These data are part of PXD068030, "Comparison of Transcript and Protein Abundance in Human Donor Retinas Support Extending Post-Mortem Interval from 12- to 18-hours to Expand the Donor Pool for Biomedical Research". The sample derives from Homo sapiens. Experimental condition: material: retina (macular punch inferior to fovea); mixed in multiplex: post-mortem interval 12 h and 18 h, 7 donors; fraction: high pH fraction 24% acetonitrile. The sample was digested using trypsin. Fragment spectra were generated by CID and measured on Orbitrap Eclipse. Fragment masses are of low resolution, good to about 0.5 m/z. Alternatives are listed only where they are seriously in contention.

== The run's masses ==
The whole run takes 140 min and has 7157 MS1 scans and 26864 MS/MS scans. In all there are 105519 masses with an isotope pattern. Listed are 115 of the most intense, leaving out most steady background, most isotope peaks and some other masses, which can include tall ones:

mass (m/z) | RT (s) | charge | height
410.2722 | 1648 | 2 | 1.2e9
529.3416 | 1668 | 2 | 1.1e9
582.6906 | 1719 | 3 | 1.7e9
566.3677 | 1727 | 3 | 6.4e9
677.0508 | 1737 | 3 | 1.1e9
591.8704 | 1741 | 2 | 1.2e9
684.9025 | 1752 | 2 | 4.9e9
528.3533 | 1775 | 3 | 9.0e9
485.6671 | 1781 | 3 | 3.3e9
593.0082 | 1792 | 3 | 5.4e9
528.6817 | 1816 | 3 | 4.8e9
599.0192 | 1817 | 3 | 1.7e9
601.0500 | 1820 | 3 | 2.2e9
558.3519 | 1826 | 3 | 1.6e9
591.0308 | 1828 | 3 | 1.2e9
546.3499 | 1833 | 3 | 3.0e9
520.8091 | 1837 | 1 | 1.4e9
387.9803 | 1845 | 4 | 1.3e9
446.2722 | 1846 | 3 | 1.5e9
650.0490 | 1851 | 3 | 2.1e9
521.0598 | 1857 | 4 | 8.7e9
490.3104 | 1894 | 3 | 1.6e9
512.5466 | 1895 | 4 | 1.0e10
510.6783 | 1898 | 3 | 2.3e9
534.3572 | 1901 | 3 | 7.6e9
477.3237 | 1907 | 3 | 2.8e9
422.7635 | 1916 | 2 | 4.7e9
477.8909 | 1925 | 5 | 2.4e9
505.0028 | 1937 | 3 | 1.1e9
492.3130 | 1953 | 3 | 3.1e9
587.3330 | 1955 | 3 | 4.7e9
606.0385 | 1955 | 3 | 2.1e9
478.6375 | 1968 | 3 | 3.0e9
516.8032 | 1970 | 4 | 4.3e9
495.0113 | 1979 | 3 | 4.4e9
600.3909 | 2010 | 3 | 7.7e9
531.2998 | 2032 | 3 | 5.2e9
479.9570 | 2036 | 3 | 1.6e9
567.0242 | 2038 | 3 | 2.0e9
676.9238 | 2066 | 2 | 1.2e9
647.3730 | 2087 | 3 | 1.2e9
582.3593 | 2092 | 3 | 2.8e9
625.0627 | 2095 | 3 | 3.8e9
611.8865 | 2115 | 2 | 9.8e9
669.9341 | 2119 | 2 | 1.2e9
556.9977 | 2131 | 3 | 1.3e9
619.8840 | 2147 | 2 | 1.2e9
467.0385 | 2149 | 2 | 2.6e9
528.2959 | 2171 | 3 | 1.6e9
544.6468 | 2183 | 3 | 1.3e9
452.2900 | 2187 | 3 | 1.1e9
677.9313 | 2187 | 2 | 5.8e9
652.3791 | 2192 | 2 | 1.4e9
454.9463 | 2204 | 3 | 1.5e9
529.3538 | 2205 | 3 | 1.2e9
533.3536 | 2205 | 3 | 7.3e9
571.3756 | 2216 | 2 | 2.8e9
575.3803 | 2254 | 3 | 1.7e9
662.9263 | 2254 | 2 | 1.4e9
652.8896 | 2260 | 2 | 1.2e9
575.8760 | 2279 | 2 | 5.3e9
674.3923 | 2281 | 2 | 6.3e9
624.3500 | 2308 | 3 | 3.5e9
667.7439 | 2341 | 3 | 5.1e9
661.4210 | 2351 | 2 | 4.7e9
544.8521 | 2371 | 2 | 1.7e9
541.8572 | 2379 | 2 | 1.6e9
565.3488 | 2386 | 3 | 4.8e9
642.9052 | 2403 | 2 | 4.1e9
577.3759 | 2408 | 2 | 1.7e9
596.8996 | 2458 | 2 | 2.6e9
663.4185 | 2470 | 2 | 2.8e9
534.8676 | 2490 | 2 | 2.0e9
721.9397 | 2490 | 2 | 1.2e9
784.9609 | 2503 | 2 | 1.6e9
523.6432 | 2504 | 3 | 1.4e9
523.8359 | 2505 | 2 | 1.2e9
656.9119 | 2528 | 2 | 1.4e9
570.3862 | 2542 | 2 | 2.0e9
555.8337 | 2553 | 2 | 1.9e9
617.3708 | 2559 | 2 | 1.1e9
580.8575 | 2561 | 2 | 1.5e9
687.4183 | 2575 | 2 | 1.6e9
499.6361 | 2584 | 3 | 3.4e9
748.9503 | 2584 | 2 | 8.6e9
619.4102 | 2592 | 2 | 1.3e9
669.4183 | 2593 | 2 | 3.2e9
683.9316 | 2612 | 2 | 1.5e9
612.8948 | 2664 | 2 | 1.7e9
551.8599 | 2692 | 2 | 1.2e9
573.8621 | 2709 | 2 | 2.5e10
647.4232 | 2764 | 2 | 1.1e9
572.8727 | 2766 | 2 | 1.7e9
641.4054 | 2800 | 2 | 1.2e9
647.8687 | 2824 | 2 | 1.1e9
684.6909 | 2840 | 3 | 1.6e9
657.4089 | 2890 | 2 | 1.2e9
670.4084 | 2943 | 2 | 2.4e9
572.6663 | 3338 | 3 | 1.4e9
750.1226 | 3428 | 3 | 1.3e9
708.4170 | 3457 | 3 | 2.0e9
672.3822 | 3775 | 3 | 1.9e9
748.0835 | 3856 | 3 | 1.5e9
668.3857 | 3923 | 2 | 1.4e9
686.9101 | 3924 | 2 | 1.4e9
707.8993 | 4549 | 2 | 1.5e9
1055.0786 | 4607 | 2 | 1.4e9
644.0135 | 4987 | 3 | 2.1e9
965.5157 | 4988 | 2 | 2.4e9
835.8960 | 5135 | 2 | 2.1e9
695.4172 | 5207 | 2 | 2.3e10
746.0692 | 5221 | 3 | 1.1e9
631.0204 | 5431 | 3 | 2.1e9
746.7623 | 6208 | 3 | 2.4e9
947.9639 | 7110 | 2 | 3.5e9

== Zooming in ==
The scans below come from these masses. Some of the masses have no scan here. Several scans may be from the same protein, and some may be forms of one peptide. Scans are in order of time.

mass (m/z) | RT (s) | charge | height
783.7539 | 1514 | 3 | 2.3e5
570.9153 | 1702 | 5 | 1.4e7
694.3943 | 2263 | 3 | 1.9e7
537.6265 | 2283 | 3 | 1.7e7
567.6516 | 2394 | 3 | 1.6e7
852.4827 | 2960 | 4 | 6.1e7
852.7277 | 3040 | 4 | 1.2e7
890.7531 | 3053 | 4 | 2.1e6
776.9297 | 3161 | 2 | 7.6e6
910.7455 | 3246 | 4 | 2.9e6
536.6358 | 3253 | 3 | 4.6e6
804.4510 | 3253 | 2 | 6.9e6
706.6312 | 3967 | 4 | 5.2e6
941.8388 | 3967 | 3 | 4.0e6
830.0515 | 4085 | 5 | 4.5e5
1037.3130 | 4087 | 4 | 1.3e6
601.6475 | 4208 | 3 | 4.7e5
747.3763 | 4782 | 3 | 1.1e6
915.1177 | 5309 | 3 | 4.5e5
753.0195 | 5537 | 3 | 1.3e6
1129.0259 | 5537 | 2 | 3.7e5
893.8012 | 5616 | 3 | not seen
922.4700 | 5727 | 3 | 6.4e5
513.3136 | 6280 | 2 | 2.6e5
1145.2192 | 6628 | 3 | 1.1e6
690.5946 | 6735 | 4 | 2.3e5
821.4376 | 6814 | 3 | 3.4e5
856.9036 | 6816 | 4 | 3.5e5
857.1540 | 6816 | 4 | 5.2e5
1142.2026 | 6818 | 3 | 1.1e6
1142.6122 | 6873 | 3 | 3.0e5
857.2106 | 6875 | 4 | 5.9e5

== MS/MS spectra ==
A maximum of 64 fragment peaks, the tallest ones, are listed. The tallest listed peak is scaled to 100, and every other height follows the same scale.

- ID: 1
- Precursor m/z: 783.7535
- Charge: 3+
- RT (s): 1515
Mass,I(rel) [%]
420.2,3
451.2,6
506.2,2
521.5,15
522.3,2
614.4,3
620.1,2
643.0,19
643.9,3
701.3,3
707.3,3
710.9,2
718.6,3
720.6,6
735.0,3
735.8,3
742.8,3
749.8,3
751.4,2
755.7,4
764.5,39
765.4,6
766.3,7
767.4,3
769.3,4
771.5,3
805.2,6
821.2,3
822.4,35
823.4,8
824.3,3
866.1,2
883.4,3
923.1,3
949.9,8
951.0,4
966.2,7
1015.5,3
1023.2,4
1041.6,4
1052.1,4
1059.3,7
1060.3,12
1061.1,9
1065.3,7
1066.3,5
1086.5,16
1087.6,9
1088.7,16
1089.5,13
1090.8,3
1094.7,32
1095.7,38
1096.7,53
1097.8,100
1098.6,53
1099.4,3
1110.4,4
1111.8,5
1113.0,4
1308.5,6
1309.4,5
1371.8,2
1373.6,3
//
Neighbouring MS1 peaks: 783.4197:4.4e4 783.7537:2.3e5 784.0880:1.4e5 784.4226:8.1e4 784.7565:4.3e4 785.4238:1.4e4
What each peak is:
451.2: y1
1041.6: y4
521.5: y4++
643.0: y7++
764.5: y10++
506.2: b2
822.4: b5
1065.3: b8
1308.5: b11
949.9: b14++
823.4: b5 M+1
1066.3: b8 M+1
1309.4: b11 M+1
Leading candidate: (tmtpro)-NSNSDGGEGGEGTK(tmtpro)K(tmtpro) (99%)

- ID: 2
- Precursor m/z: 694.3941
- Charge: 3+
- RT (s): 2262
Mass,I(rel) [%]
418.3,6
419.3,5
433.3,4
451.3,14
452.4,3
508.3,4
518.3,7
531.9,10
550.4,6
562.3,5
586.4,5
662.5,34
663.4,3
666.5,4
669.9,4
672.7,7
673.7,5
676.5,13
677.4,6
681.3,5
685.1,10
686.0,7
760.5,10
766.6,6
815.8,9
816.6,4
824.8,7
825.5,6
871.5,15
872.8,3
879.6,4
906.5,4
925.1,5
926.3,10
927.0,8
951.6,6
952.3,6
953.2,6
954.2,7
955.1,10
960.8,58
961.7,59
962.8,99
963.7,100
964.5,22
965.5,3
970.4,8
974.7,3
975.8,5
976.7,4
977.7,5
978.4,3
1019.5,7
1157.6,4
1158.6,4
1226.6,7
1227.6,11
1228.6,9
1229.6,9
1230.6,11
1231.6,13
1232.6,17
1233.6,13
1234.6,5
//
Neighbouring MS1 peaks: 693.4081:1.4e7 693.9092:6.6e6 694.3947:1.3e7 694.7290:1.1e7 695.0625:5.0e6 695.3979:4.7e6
What each peak is:
451.3: y1
550.4: y2
681.3: y3
1019.5: y6
562.3: b2
906.5: b5
531.9: b6++
766.6: b10++
760.5: y10++ or b4-H2O
815.8: b11++ or y11-H2O++
452.4: y1 M+1
Leading candidate: (tmtpro)-QEESQRPIQMVK(tmtpro) (90%)

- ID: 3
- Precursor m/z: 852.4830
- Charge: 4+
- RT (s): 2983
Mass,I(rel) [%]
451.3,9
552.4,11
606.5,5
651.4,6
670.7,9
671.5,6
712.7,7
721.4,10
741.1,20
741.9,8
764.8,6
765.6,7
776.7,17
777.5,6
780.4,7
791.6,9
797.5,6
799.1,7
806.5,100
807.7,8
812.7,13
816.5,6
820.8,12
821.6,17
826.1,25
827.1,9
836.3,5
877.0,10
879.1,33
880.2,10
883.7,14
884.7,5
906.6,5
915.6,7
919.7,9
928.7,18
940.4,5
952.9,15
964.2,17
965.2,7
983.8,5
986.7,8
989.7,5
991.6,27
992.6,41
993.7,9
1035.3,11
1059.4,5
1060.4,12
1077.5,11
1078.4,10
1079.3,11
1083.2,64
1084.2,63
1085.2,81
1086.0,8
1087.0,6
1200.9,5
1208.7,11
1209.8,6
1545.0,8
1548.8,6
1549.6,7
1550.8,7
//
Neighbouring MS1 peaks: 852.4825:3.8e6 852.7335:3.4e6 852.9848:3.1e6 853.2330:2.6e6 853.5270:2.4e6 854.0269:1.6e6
What each peak is:
451.3: y1
552.4: y2
651.4: y3
780.4: y4
991.6: y6
741.1: y8++
776.7: y9++
826.1: y10++
883.7: y11++
940.4: y12++
606.5: b5++
721.4: b7++
764.8: b8++
821.6: b9++
879.1: b10++
928.7: b11++
964.2: b12++
992.6: b13++
1208.7: b14++
806.5: b14+++
952.9: b18+++
919.7: b11-H2O++ or b17+++
Leading candidate: (tmtpro)-ESK(tmtpro)EEETSIDVAGK(tmtpro)PNEVTK(tmtpro) (99%)

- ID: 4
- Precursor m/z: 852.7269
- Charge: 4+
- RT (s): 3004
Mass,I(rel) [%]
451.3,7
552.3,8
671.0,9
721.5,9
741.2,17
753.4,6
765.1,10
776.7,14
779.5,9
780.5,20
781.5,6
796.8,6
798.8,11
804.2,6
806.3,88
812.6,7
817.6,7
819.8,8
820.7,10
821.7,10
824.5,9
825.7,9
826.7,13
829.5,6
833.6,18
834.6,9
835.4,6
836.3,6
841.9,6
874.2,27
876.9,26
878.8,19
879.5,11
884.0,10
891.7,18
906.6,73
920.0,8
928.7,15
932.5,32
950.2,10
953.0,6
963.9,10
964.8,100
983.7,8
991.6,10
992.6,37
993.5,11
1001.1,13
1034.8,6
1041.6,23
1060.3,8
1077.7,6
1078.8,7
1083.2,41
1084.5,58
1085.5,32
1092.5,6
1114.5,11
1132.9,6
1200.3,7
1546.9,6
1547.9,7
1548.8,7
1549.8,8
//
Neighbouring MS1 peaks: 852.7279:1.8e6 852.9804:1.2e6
Compared with scan 3, this peptide measures about 0.98 Da heavier. Recurring here: that scan's b10++, b11++, b12++, b14+++, y1, y2, y4 and y11++.
What each peak is:
451.3: y1
552.3: y2
780.5: y4
992.6: y6
826.7: y10++
884.0: y11++
1034.8: y14++
671.0: b6++
721.5: b7++
765.1: b8++
878.8: b10++
928.7: b11++
963.9: b12++
806.3: b14+++
876.9: b16+++
817.6: y10-H2O++
983.7: b13-H2O++
781.5: y4 M+1
993.5: y6 M+1
Leading candidate: (tmtpro)-ESK(tmtpro)EEETSIDVAGK(tmtpro)PN(deam)EVTK(tmtpro) (95%)

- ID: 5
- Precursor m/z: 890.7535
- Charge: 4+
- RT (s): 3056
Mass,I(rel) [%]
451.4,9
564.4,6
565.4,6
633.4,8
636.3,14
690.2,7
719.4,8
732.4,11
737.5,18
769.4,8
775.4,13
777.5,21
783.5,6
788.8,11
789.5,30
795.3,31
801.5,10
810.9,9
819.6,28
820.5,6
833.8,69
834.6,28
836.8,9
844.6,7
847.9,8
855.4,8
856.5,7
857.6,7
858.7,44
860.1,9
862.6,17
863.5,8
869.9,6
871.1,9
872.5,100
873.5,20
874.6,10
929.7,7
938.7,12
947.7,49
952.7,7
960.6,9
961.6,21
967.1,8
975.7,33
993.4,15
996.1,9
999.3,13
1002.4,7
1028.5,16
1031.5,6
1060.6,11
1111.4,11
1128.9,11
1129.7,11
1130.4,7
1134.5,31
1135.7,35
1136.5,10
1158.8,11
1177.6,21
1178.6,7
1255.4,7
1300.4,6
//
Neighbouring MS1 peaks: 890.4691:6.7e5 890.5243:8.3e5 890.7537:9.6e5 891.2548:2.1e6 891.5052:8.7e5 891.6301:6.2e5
What each peak is:
451.4: y1
565.4: y2
636.3: y3
737.5: y4
947.7: y16++
795.3: y18+++
564.4: b3
1177.6: b8
1060.6: b15++
1158.8: b17++
1300.4: b20++
975.7: b23+++
719.4: y4-H2O
938.7: y16-H2O++
952.7: b13-H2O++
833.8: y19+++ or b10++
961.6: y6 or b13++
1178.6: b8 M+1
Leading candidate: (tmtpro)-STAQQELDGK(tmtpro)PASPTPVIVASHTANK(tmtpro) (99%)

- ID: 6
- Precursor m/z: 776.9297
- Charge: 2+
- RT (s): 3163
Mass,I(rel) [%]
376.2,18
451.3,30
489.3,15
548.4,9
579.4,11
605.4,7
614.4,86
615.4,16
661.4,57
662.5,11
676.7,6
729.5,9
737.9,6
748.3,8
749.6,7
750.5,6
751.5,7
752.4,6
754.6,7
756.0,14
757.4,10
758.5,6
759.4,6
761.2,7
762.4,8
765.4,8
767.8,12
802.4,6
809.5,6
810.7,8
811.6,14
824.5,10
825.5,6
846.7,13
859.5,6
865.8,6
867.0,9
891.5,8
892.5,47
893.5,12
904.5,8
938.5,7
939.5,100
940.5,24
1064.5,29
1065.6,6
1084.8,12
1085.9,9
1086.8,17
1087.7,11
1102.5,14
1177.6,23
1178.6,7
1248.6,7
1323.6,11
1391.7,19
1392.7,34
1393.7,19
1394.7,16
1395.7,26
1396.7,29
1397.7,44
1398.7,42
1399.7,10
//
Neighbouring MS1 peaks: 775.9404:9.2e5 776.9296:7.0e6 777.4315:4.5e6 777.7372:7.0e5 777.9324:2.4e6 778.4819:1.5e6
What each peak is:
451.3: y1
614.4: y2
729.5: y3
892.5: y4
1064.5: y6
1177.6: y7
376.2: b1
489.3: b2
661.4: b4
824.5: b5
939.5: b6
1102.5: b7
767.8: prec-H2O++
615.4: y2 M+1
662.5: b4 M+1
825.5: b5 M+1
893.5: y4 M+1
940.5: b6 M+1
1065.6: y6 M+1
1178.6: y7 M+1
Leading candidate: (tmtpro)-ALGDYDYK(tmtpro) (99%)

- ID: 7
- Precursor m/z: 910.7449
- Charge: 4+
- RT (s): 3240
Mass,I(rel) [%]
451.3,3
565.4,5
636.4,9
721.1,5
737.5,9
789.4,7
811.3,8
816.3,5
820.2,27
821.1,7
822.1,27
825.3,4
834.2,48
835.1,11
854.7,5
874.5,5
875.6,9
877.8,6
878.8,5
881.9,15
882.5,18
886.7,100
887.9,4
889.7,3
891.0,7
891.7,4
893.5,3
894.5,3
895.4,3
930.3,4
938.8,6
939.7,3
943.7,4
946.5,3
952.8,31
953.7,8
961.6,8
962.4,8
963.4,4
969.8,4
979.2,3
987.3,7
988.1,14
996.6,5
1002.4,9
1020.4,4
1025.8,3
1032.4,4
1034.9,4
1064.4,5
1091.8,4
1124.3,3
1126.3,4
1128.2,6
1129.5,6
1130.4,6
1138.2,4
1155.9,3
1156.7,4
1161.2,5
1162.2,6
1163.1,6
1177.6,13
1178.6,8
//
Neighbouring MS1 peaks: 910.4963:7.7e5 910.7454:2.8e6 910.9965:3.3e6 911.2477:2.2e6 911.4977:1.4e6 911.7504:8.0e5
Against scan 5, the neutral mass is about 79.97 Da heavier. The peaks in common include that scan's b8, y1, y2, y3 and y4. Shifted by that mass, divided by the ion's charge: scan 5's b23+++ to 1002.4, y18+++ to 822.1.
What each peak is:
451.3: y1
565.4: y2
636.4: y3
737.5: y4
874.5: y5
961.6: y6
820.2: y13++
822.1: y18+++
1177.6: b8
834.2: b10++
882.5: b11++
1002.4: b23+++
952.8: b13-H3PO4++
886.7: prec-H3PO4++++
1178.6: b8 M+1
Leading candidate: (tmtpro)-STAQQELDGK(tmtpro)PAS(ph)PTPVIVASHTANK(tmtpro) (60%); alternatively (tmtpro)-STAQQELDGK(tmtpro)PASPT(ph)PVIVASHTANK(tmtpro) (35%)
Localization is not certain.

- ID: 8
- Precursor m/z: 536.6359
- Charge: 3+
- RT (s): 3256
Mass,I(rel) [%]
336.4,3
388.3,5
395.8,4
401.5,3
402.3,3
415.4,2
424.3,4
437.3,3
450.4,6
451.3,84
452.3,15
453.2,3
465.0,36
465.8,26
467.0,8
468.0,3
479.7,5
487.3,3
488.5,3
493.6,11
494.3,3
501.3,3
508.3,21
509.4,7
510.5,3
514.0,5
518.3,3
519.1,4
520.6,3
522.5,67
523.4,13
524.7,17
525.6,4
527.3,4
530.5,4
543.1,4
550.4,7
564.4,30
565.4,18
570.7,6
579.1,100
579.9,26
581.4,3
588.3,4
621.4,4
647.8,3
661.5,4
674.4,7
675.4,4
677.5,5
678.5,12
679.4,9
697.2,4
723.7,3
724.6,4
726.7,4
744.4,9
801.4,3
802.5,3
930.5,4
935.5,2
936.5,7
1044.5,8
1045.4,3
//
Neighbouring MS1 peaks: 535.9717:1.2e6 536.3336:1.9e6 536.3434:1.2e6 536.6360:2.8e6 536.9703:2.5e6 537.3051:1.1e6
What each peak is:
451.3: y1
564.4: y2
678.5: y3
581.4: b2
744.4: b3
801.4: b4
930.5: b5
1044.5: b6
522.5: b6++
579.1: b7++
452.3: y1 M+1
1045.4: b6 M+1
Leading candidate: (tmtpro)-EFYGENIK(tmtpro) (99%)

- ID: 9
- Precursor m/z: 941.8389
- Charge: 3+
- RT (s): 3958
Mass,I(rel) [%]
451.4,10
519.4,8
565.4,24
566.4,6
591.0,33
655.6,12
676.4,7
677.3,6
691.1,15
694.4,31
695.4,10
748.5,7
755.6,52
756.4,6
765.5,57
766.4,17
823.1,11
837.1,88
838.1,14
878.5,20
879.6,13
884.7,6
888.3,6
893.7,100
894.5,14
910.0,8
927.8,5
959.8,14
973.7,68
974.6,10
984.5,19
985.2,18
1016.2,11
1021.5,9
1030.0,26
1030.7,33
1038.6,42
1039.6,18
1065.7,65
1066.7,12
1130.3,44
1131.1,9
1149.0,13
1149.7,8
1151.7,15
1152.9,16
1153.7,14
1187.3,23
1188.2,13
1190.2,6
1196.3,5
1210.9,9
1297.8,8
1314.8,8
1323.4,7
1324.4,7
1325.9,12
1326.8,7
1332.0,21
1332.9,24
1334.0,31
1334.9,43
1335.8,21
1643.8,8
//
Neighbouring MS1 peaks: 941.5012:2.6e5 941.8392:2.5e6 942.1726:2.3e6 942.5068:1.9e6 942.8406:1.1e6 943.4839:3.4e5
What each peak is:
451.4: y1
565.4: y2
694.4: y3
765.5: y4
878.5: y5
1038.6: y6
1151.7: y7
1314.8: y8
1643.8: y11
1152.9: y14++
1210.9: y15++
519.4: b2
591.0: b5++
655.6: b6++
691.1: b7++
755.6: b8++
837.1: b9++
893.7: b10++
973.7: b11++
1030.0: b12++
1130.3: b14++
1187.3: b15++
676.4: y3-H2O
748.5: y4-NH3
884.7: b10-H2O++
1065.7: b13++ or b4
566.4: y2 M+1
695.4: y3 M+1
766.4: y4 M+1
879.6: y5 M+1
1039.6: y6 M+1
Leading candidate: (tmtpro)-VDK(tmtpro)NDEAEYIC(cam)IAENK(tmtpro) (99%)

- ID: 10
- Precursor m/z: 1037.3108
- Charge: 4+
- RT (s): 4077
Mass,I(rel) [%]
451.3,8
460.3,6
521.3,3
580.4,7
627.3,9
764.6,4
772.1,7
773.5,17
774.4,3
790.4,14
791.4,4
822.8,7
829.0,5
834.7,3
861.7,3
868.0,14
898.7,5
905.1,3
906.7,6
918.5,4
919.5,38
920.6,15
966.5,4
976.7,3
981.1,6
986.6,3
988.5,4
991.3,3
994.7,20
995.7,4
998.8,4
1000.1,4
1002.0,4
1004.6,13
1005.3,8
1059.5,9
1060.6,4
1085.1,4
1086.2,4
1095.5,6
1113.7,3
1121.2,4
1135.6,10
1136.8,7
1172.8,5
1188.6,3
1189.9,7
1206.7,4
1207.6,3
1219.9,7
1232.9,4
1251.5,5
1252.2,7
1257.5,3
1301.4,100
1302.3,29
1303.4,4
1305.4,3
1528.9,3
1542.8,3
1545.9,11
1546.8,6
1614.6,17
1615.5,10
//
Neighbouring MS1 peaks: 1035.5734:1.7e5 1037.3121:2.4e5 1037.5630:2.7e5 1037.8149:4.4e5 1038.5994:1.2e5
What each peak is:
451.3: y1
580.4: y2
919.5: y5
460.3: y5++
1135.6: y7
1206.7: y8
1545.9: y11
773.5: y11++
790.4: b5
988.5: b7
1059.5: b8
994.7: b15++
1172.8: b19++
1301.4: b22++
1614.6: b28++
1188.6: y8-H2O
1528.9: y11-NH3
791.4: b5 M+1
920.6: y5 M+1
1060.6: b8 M+1
1136.8: y7 M+1
1207.6: y8 M+1
1546.8: y11 M+1
Leading candidate: (tmtpro)-SDSPVPTAPTSGGPK(tmtpro)PSTASAVPELATDPELEK(tmtpro) (99%)

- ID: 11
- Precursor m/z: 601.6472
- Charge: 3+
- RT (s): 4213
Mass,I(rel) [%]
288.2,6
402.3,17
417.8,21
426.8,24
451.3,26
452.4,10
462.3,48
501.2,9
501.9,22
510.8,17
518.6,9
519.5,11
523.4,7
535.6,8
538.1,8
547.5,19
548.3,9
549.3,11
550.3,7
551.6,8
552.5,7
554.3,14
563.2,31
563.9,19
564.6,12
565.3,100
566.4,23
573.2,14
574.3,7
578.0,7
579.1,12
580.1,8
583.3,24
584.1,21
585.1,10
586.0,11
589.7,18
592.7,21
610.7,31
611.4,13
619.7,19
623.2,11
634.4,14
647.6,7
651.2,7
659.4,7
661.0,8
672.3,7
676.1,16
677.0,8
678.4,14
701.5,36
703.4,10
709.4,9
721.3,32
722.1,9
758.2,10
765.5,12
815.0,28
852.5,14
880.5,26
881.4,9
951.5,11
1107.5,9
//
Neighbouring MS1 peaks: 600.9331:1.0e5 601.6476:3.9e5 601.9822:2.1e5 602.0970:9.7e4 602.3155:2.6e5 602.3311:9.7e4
What each peak is:
288.2: y2
402.3: y3
565.3: y4
678.4: y5
765.5: y6
880.5: y7
951.5: y8
634.4: b3
721.3: b4
852.5: b5
462.3: b6++
563.2: b8++
701.5: b10++
815.0: b12++
703.4: b4-H2O
510.8: b7-H2O++
1107.5: b8-H2O
554.3: b8-H2O++
610.7: b9-H2O++
566.4: y4 M+1
722.1: b4 M+1
881.4: y7 M+1
Leading candidate: (tmtpro)-EVTSMADSLYNIR (99%)

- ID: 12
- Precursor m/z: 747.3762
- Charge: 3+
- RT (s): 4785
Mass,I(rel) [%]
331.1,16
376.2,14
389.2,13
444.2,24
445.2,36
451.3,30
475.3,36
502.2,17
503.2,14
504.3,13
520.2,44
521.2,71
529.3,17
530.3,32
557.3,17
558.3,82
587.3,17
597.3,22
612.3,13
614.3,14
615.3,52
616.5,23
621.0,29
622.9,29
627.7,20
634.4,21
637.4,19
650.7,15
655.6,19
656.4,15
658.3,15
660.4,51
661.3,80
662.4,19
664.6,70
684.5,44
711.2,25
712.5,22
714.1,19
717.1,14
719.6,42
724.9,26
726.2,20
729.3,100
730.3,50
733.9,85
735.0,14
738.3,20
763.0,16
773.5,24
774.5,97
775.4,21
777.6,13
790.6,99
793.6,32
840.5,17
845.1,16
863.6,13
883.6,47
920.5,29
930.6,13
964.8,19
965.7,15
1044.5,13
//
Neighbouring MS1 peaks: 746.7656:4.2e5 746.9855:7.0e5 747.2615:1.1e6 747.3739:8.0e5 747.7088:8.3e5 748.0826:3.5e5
What each peak is:
475.3: y4
661.3: y5
774.5: y6
930.6: y8
840.5: y14++
660.4: b4
773.5: b5
920.5: b6
684.5: b10++
733.9: b11++
790.6: b12++
883.6: b13++
662.4: y5 M+1
775.4: y6 M+1
Leading candidate: (tmtpro)-AQGVLFDC(cam)DGVLWNGER (99%)

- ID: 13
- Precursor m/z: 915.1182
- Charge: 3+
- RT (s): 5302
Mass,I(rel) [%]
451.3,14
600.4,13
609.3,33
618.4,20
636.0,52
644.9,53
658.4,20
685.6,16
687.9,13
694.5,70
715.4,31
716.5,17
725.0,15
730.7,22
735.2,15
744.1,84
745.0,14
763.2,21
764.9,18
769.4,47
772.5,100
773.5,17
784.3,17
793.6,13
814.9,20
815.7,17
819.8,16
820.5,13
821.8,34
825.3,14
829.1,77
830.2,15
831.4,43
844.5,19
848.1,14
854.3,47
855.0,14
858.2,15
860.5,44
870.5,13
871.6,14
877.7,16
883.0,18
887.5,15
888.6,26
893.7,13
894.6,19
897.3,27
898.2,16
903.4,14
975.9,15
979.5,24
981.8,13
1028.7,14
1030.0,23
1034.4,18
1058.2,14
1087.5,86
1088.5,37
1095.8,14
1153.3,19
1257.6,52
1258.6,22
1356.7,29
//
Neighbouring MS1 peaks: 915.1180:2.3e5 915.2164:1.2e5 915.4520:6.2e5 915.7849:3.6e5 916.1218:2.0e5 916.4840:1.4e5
What each peak is:
1087.5: y9
1257.6: y11
1356.7: y12
883.0: y16++
975.9: y18++
793.6: b4
979.5: b6
609.3: b8++
644.9: b9++
744.1: b11++
772.5: b12++
829.1: b13++
877.7: b14++
1095.8: b18++
1153.3: b19++
769.4: b19+++
831.4: b20+++
860.5: b21+++
1088.5: y9 M+1
1258.6: y11 M+1
Leading candidate: (tmtpro)-VEMEDAHTAVVGIPHGLEDWSF (99%)

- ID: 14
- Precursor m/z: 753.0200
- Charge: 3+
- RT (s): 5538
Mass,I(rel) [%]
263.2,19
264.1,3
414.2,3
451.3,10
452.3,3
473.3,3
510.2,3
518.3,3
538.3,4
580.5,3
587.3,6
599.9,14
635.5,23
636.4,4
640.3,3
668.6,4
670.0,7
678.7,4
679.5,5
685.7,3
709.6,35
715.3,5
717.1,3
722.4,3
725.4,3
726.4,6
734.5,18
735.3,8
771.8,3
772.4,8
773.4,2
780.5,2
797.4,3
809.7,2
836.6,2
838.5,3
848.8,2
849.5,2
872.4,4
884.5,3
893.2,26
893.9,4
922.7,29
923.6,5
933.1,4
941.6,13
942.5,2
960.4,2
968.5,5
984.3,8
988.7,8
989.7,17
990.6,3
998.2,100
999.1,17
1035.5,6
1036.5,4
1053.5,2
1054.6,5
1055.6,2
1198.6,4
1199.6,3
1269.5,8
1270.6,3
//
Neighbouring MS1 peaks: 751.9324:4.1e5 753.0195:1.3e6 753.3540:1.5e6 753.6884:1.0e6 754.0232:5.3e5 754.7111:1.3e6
What each peak is:
263.2: y2
473.3: y4
587.3: y5
772.4: y7
872.4: b5
1035.5: b6
1198.6: b7
599.9: b7++
1269.5: b8
635.5: b8++
771.8: b11++
893.2: b13++
941.6: b14++
998.2: b15++
725.4: b4-H2O
734.5: b10-H2O++
773.4: y7 M+1
1036.5: b6 M+1
1199.6: b7 M+1
1270.6: b8 M+1
Leading candidate: (tmtpro)-SGMYEYYASEGQNPLPF (90%)

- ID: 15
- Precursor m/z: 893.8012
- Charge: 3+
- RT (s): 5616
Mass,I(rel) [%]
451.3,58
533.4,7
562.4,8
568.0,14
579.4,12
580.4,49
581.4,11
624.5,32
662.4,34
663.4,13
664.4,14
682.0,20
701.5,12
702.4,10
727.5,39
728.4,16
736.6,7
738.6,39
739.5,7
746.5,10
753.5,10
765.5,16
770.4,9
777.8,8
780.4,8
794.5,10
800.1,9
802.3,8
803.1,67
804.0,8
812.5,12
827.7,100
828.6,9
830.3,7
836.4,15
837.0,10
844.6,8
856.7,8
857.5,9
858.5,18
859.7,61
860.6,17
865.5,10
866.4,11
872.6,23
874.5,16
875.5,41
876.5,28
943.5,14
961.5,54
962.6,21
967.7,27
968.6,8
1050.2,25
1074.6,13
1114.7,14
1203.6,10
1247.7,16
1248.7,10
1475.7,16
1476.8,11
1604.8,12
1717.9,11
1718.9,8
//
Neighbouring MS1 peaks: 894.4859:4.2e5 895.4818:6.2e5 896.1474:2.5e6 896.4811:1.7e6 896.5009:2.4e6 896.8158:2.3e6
What each peak is:
451.3: y1
580.4: y2
727.5: y3
874.5: y4
961.5: y5
1074.6: y6
1203.6: y7
830.3: y11++
533.4: b2
662.4: b3
1247.7: b8
624.5: b8++
682.0: b9++
1475.7: b10
738.6: b10++
1604.8: b11
803.1: b11++
1717.9: b12
859.7: b12++
1050.2: b15++
562.4: y2-H2O
857.5: y4-NH3
943.5: y5-H2O
967.7: b14-H2O++
1114.7: b16++ or y16-NH3++
581.4: y2 M+1
663.4: b3 M+1
728.4: y3 M+1
962.6: y5 M+1
1248.7: b8 M+1
1476.8: b10 M+1
1718.9: b12 M+1
Leading candidate: (tmtpro)-EVEPFNNIDIEISM(ox)FEK(tmtpro) at M+1 (99%)

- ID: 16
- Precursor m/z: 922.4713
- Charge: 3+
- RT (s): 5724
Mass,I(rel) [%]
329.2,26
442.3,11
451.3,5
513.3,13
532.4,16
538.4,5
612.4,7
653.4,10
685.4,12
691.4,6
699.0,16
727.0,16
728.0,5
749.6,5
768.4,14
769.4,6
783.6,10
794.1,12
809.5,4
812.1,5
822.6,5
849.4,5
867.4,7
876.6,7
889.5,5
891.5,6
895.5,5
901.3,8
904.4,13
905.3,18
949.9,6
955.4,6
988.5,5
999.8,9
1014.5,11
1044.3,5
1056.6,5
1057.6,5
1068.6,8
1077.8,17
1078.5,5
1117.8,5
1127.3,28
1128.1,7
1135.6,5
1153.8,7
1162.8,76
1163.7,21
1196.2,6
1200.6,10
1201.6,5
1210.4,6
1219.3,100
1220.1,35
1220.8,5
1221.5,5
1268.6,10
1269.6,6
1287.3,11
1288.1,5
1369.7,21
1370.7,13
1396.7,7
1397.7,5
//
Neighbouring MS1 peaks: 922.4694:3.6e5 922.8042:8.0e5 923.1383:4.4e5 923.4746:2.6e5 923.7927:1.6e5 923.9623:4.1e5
What each peak is:
329.2: y3
442.3: y4
513.3: y5
612.4: y6
1396.7: y13
699.0: y13++
749.6: y14++
691.4: b4
891.5: b6
1268.6: b9
1369.7: b10
685.4: b10++
1077.8: b17++
1127.3: b18++
1162.8: b19++
1219.3: b20++
988.5: b7-H2O
768.4: b12-H2O++
1068.6: b17-H2O++
1287.3: b22-H2O++
1269.6: b9 M+1
1370.7: b10 M+1
1397.7: y13 M+1
Leading candidate: (tmtpro)-SEVASLDDFTPSGEWDIVALPGR (90%)

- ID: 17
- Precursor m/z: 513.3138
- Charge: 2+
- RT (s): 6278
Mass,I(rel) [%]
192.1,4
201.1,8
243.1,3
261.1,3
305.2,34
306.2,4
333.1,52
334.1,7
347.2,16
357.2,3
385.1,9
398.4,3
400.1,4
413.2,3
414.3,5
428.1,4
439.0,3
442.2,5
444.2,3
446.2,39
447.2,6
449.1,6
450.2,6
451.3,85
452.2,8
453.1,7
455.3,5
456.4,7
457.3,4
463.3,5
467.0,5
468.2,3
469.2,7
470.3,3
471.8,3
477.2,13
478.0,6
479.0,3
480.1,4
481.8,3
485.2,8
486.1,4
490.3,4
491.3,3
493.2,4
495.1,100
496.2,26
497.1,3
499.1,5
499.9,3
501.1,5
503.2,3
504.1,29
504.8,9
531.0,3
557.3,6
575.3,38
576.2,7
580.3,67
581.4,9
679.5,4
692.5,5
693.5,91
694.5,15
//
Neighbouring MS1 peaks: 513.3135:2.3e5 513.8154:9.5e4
What each peak is: none made
Leading candidate: unknown

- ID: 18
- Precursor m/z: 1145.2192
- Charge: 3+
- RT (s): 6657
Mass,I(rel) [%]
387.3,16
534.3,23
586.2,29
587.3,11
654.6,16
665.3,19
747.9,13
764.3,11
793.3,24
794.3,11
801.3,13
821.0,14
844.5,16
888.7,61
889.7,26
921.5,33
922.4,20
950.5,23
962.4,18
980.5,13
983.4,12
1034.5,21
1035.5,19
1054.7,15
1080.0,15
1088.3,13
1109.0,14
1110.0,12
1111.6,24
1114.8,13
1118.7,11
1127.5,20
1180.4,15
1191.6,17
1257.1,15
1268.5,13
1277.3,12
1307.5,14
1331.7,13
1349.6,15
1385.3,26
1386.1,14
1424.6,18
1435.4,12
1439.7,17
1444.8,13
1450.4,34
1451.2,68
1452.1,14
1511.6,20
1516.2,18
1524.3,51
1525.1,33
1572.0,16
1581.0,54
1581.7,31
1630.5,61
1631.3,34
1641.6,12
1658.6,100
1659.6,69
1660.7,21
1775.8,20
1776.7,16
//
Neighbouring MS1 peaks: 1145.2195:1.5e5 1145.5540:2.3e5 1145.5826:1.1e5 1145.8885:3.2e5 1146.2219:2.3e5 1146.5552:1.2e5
What each peak is:
387.3: y3
534.3: y4
665.3: y5
793.3: y6
921.5: y7
1034.5: y8
1349.6: y11
1775.8: y15
888.7: y15++
962.4: y16++
1127.5: y19++
1307.5: y22++
764.3: b4
950.5: b6
1180.4: b8
1424.6: b10
1511.6: b11
1658.6: b12
1257.1: b20++
1385.3: b22++
1450.4: b23++
1524.3: b24++
1581.0: b25++
1630.5: b26++
1331.7: y11-H2O
1118.7: y19-H2O++
1641.6: b12-NH3
1191.6: b19-H2O++
794.3: y6 M+1
922.4: y7 M+1
1659.6: b12 M+1
1776.7: y15 M+1
Leading candidate: (tmtpro)-TNPFGETEDESFPEAEDSLLQQMFIVR (99%)

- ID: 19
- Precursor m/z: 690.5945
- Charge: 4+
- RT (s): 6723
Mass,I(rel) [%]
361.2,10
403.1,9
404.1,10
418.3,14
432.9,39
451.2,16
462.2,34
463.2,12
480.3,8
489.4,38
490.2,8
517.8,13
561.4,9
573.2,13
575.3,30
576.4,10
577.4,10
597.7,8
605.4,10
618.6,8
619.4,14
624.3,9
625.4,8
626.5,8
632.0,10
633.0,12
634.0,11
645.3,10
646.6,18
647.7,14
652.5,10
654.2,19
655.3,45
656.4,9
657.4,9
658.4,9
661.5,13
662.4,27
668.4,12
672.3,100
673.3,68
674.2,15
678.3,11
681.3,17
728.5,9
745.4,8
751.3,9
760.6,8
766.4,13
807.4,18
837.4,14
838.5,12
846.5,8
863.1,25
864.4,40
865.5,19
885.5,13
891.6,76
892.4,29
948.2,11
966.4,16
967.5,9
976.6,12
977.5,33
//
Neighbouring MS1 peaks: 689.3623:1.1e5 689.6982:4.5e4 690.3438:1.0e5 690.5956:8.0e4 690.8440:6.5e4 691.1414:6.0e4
What each peak is:
361.2: y2
462.2: y3
575.3: y4
837.4: y6
966.4: y7
863.1: y14++
891.6: y15++
976.6: y17++
418.3: b1
807.4: b4
864.4: b5
432.9: b5++
977.5: b6
489.4: b6++
846.5: b5-H2O
681.3: b10-H2O++ or y11-H2O++
463.2: y3 M+1
576.4: y4 M+1
865.5: b5 M+1
967.5: y7 M+1
Leading candidate: (tmtpro)-IFELGLGDDDGNLEEDFITWR at M+1 (98%)

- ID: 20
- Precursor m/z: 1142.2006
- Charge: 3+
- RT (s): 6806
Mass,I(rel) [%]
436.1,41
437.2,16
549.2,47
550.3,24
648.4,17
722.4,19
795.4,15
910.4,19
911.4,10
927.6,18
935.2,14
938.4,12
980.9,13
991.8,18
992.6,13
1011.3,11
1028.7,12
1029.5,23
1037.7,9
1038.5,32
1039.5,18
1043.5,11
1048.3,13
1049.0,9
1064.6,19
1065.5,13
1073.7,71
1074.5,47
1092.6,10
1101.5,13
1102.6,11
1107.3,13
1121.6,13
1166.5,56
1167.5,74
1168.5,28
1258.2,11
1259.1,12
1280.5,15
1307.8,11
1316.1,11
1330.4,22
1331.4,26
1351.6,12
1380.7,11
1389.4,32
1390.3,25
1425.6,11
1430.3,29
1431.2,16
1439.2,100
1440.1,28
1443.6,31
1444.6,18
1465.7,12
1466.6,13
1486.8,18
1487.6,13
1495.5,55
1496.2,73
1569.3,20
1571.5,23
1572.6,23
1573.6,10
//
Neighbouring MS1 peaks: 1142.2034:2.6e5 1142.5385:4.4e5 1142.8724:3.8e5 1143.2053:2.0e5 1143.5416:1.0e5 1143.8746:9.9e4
What each peak is:
436.1: y3
549.2: y4
648.4: y5
795.4: y6
910.4: y7
1038.5: y8
1166.5: y9
1465.7: y12
927.6: y15++
1048.3: y17++
938.4: b6
1167.5: b8
1330.4: b9
1443.6: b10
1571.5: b11
980.9: b14++
1073.7: b16++
1258.2: b19++
1389.4: b21++
1495.5: b23++
1425.6: b10-H2O
722.4: b4 or b10++
437.2: y3 M+1
911.4: y7 M+1
1039.5: y8 M+1
1168.5: b8 M+1
1444.6: b10 M+1
1466.6: y12 M+1
1572.6: b11 M+1
Leading candidate: (tmtpro)-DSSQSENDYLQDC(cam)LDAIQQDFVIFNR (99%)

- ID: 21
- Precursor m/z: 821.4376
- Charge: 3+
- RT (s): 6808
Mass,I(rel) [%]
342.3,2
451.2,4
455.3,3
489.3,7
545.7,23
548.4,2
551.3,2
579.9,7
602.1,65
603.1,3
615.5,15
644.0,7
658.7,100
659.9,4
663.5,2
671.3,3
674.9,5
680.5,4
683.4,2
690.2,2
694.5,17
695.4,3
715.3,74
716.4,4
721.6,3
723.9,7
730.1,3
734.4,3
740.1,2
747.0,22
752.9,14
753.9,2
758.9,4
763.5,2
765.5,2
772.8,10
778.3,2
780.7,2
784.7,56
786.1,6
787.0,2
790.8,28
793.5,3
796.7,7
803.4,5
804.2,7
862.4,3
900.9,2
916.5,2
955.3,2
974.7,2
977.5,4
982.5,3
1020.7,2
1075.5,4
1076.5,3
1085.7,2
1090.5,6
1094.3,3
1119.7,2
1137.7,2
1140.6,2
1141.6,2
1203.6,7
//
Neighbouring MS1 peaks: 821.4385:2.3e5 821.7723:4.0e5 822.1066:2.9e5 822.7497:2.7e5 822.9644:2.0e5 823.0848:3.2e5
What each peak is:
1075.5: y10
489.3: b2
715.3: b4
615.5: b10++
694.5: b12++
1140.6: b9-H2O
716.4: b4 M+1
1076.5: y10 M+1
1141.6: b9-H2O M+1
Leading candidate: (tmtpro)-LAPEEEAGGAGTPVITEIFSLG (60%)

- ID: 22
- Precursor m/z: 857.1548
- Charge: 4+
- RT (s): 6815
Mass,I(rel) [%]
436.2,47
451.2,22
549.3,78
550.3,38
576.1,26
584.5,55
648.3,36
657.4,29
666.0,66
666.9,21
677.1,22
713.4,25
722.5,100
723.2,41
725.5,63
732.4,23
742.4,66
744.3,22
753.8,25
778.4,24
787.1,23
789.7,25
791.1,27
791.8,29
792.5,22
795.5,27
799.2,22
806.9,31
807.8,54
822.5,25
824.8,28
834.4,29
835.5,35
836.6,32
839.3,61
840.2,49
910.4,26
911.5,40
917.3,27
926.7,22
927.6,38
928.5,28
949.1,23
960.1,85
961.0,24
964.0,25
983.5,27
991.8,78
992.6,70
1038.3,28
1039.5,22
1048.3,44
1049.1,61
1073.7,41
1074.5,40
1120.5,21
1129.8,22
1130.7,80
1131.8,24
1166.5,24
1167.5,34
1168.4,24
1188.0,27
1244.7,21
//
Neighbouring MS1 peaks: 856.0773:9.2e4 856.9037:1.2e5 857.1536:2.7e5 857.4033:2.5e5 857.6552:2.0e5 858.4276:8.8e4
What each peak is:
436.2: y3
549.3: y4
648.3: y5
795.5: y6
1166.5: y9
927.6: y15++
991.8: y16++
1048.3: y17++
1167.5: b8
1073.7: b16++
722.5: b4 or b10++
910.4: y7 or a6
1129.8: y18++ or b17++
550.3: y4 M+1
1168.4: b8 M+1
Leading candidate: (tmtpro)-DSSQSENDYLQDC(cam)LDAIQQDFVIFNR at M+1 (98%)

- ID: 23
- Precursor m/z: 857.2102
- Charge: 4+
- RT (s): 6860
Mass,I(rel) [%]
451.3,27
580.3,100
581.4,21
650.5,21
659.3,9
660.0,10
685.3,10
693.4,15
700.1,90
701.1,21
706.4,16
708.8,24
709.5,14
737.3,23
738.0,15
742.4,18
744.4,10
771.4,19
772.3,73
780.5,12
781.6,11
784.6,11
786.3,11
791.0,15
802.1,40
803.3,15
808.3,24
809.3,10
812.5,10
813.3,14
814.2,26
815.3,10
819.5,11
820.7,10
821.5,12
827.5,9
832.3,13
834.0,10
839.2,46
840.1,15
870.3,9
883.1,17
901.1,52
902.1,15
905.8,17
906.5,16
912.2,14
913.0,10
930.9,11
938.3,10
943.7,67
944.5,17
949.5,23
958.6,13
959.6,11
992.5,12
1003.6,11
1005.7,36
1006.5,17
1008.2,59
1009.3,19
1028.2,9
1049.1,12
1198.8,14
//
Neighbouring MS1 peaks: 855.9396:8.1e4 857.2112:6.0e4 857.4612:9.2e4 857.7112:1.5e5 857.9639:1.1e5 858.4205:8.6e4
What each peak is:
451.3: y1
580.3: y2
693.4: y3
780.5: y4
1005.7: y15++
802.1: b13++
901.1: b15++
958.6: b16++
1008.2: b17++
581.4: y2 M+1
Leading candidate: (tmtpro)-VISAALLEDTVGEVVDVNEC(cam)DLSIEK(tmtpro) (90%)

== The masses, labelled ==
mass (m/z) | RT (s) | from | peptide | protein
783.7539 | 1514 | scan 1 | (tmtpro)-NSNSDGGEGGEGTK(tmtpro)K(tmtpro) | ARFGAP1
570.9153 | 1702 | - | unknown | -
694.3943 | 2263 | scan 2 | (tmtpro)-QEESQRPIQMVK(tmtpro) | EHD3
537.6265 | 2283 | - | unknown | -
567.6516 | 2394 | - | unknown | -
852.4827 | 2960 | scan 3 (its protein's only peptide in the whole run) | (tmtpro)-ESK(tmtpro)EEETSIDVAGK(tmtpro)PNEVTK(tmtpro) | SLC16A1 (rests on one peptide)
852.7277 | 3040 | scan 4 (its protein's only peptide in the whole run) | (tmtpro)-ESK(tmtpro)EEETSIDVAGK(tmtpro)PN(deam)EVTK(tmtpro) | SLC16A1 (rests on one peptide)
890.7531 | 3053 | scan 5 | (tmtpro)-STAQQELDGK(tmtpro)PASPTPVIVASHTANK(tmtpro) | COPB2
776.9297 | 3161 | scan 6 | (tmtpro)-ALGDYDYK(tmtpro) | PPM1B
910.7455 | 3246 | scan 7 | (tmtpro)-STAQQELDGK(tmtpro)PAS(ph)PTPVIVASHTANK(tmtpro) (site uncertain) | COPB2
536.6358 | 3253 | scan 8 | (tmtpro)-EFYGENIK(tmtpro) | ALDH3A2
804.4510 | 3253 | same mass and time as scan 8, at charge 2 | (tmtpro)-EFYGENIK(tmtpro) | ALDH3A2
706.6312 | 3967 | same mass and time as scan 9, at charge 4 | (tmtpro)-VDK(tmtpro)NDEAEYIC(cam)IAENK(tmtpro) | NCAM1
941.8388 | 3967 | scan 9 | (tmtpro)-VDK(tmtpro)NDEAEYIC(cam)IAENK(tmtpro) | NCAM1
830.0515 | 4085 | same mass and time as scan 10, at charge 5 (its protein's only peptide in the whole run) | (tmtpro)-SDSPVPTAPTSGGPK(tmtpro)PSTASAVPELATDPELEK(tmtpro) | METTL3 (rests on one peptide)
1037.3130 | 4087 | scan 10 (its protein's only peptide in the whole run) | (tmtpro)-SDSPVPTAPTSGGPK(tmtpro)PSTASAVPELATDPELEK(tmtpro) | METTL3 (rests on one peptide)
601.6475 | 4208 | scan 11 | (tmtpro)-EVTSMADSLYNIR | CAMSAP1
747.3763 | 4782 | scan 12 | (tmtpro)-AQGVLFDC(cam)DGVLWNGER | PDXP
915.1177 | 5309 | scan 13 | (tmtpro)-VEMEDAHTAVVGIPHGLEDWSF | PPM1B
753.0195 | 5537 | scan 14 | (tmtpro)-SGMYEYYASEGQNPLPF | SMCHD1
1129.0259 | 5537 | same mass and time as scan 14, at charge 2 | (tmtpro)-SGMYEYYASEGQNPLPF | SMCHD1
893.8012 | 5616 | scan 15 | (tmtpro)-EVEPFNNIDIEISM(ox)FEK(tmtpro) at M+1 | SMCHD1
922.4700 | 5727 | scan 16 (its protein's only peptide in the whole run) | (tmtpro)-SEVASLDDFTPSGEWDIVALPGR | CHRNB2 (rests on one peptide)
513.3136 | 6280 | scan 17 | unknown | -
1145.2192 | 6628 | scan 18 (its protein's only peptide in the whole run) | (tmtpro)-TNPFGETEDESFPEAEDSLLQQMFIVR | APPL2 (rests on one peptide)
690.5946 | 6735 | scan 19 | (tmtpro)-IFELGLGDDDGNLEEDFITWR at M+1 | POR
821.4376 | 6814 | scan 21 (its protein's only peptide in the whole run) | (tmtpro)-LAPEEEAGGAGTPVITEIFSLG (uncertain) | MBD1, if the peptide is right (rests on one peptide)
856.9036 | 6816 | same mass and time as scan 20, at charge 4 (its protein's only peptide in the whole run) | (tmtpro)-DSSQSENDYLQDC(cam)LDAIQQDFVIFNR | STK32C (rests on one peptide)
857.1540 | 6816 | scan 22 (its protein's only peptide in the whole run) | (tmtpro)-DSSQSENDYLQDC(cam)LDAIQQDFVIFNR at M+1 | STK32C (rests on one peptide)
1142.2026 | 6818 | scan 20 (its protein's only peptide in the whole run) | (tmtpro)-DSSQSENDYLQDC(cam)LDAIQQDFVIFNR | STK32C (rests on one peptide)
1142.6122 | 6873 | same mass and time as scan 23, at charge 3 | (tmtpro)-VISAALLEDTVGEVVDVNEC(cam)DLSIEK(tmtpro) | CAMSAP1
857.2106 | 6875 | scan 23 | (tmtpro)-VISAALLEDTVGEVVDVNEC(cam)DLSIEK(tmtpro) | CAMSAP1

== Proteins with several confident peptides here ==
- Scans 6 and 13: 2 peptides of Protein phosphatase 1B (PPM1B, O75688). These scans cover residues 34-55 and 201-208 of its 479 residues.
- Scans 11 and 23: 2 peptides of Calmodulin-regulated spectrin-associated protein 1 (CAMSAP1, Q5T5Y3). These scans cover residues 275-287 and 1001-1026 of its 1602 residues.
- Scans 14 and 15: 2 peptides of Structural maintenance of chromosomes flexible hinge domain-containing protein 1 (SMCHD1, A6NHR9). These scans cover residues 127-143 and 367-383 of its 2005 residues.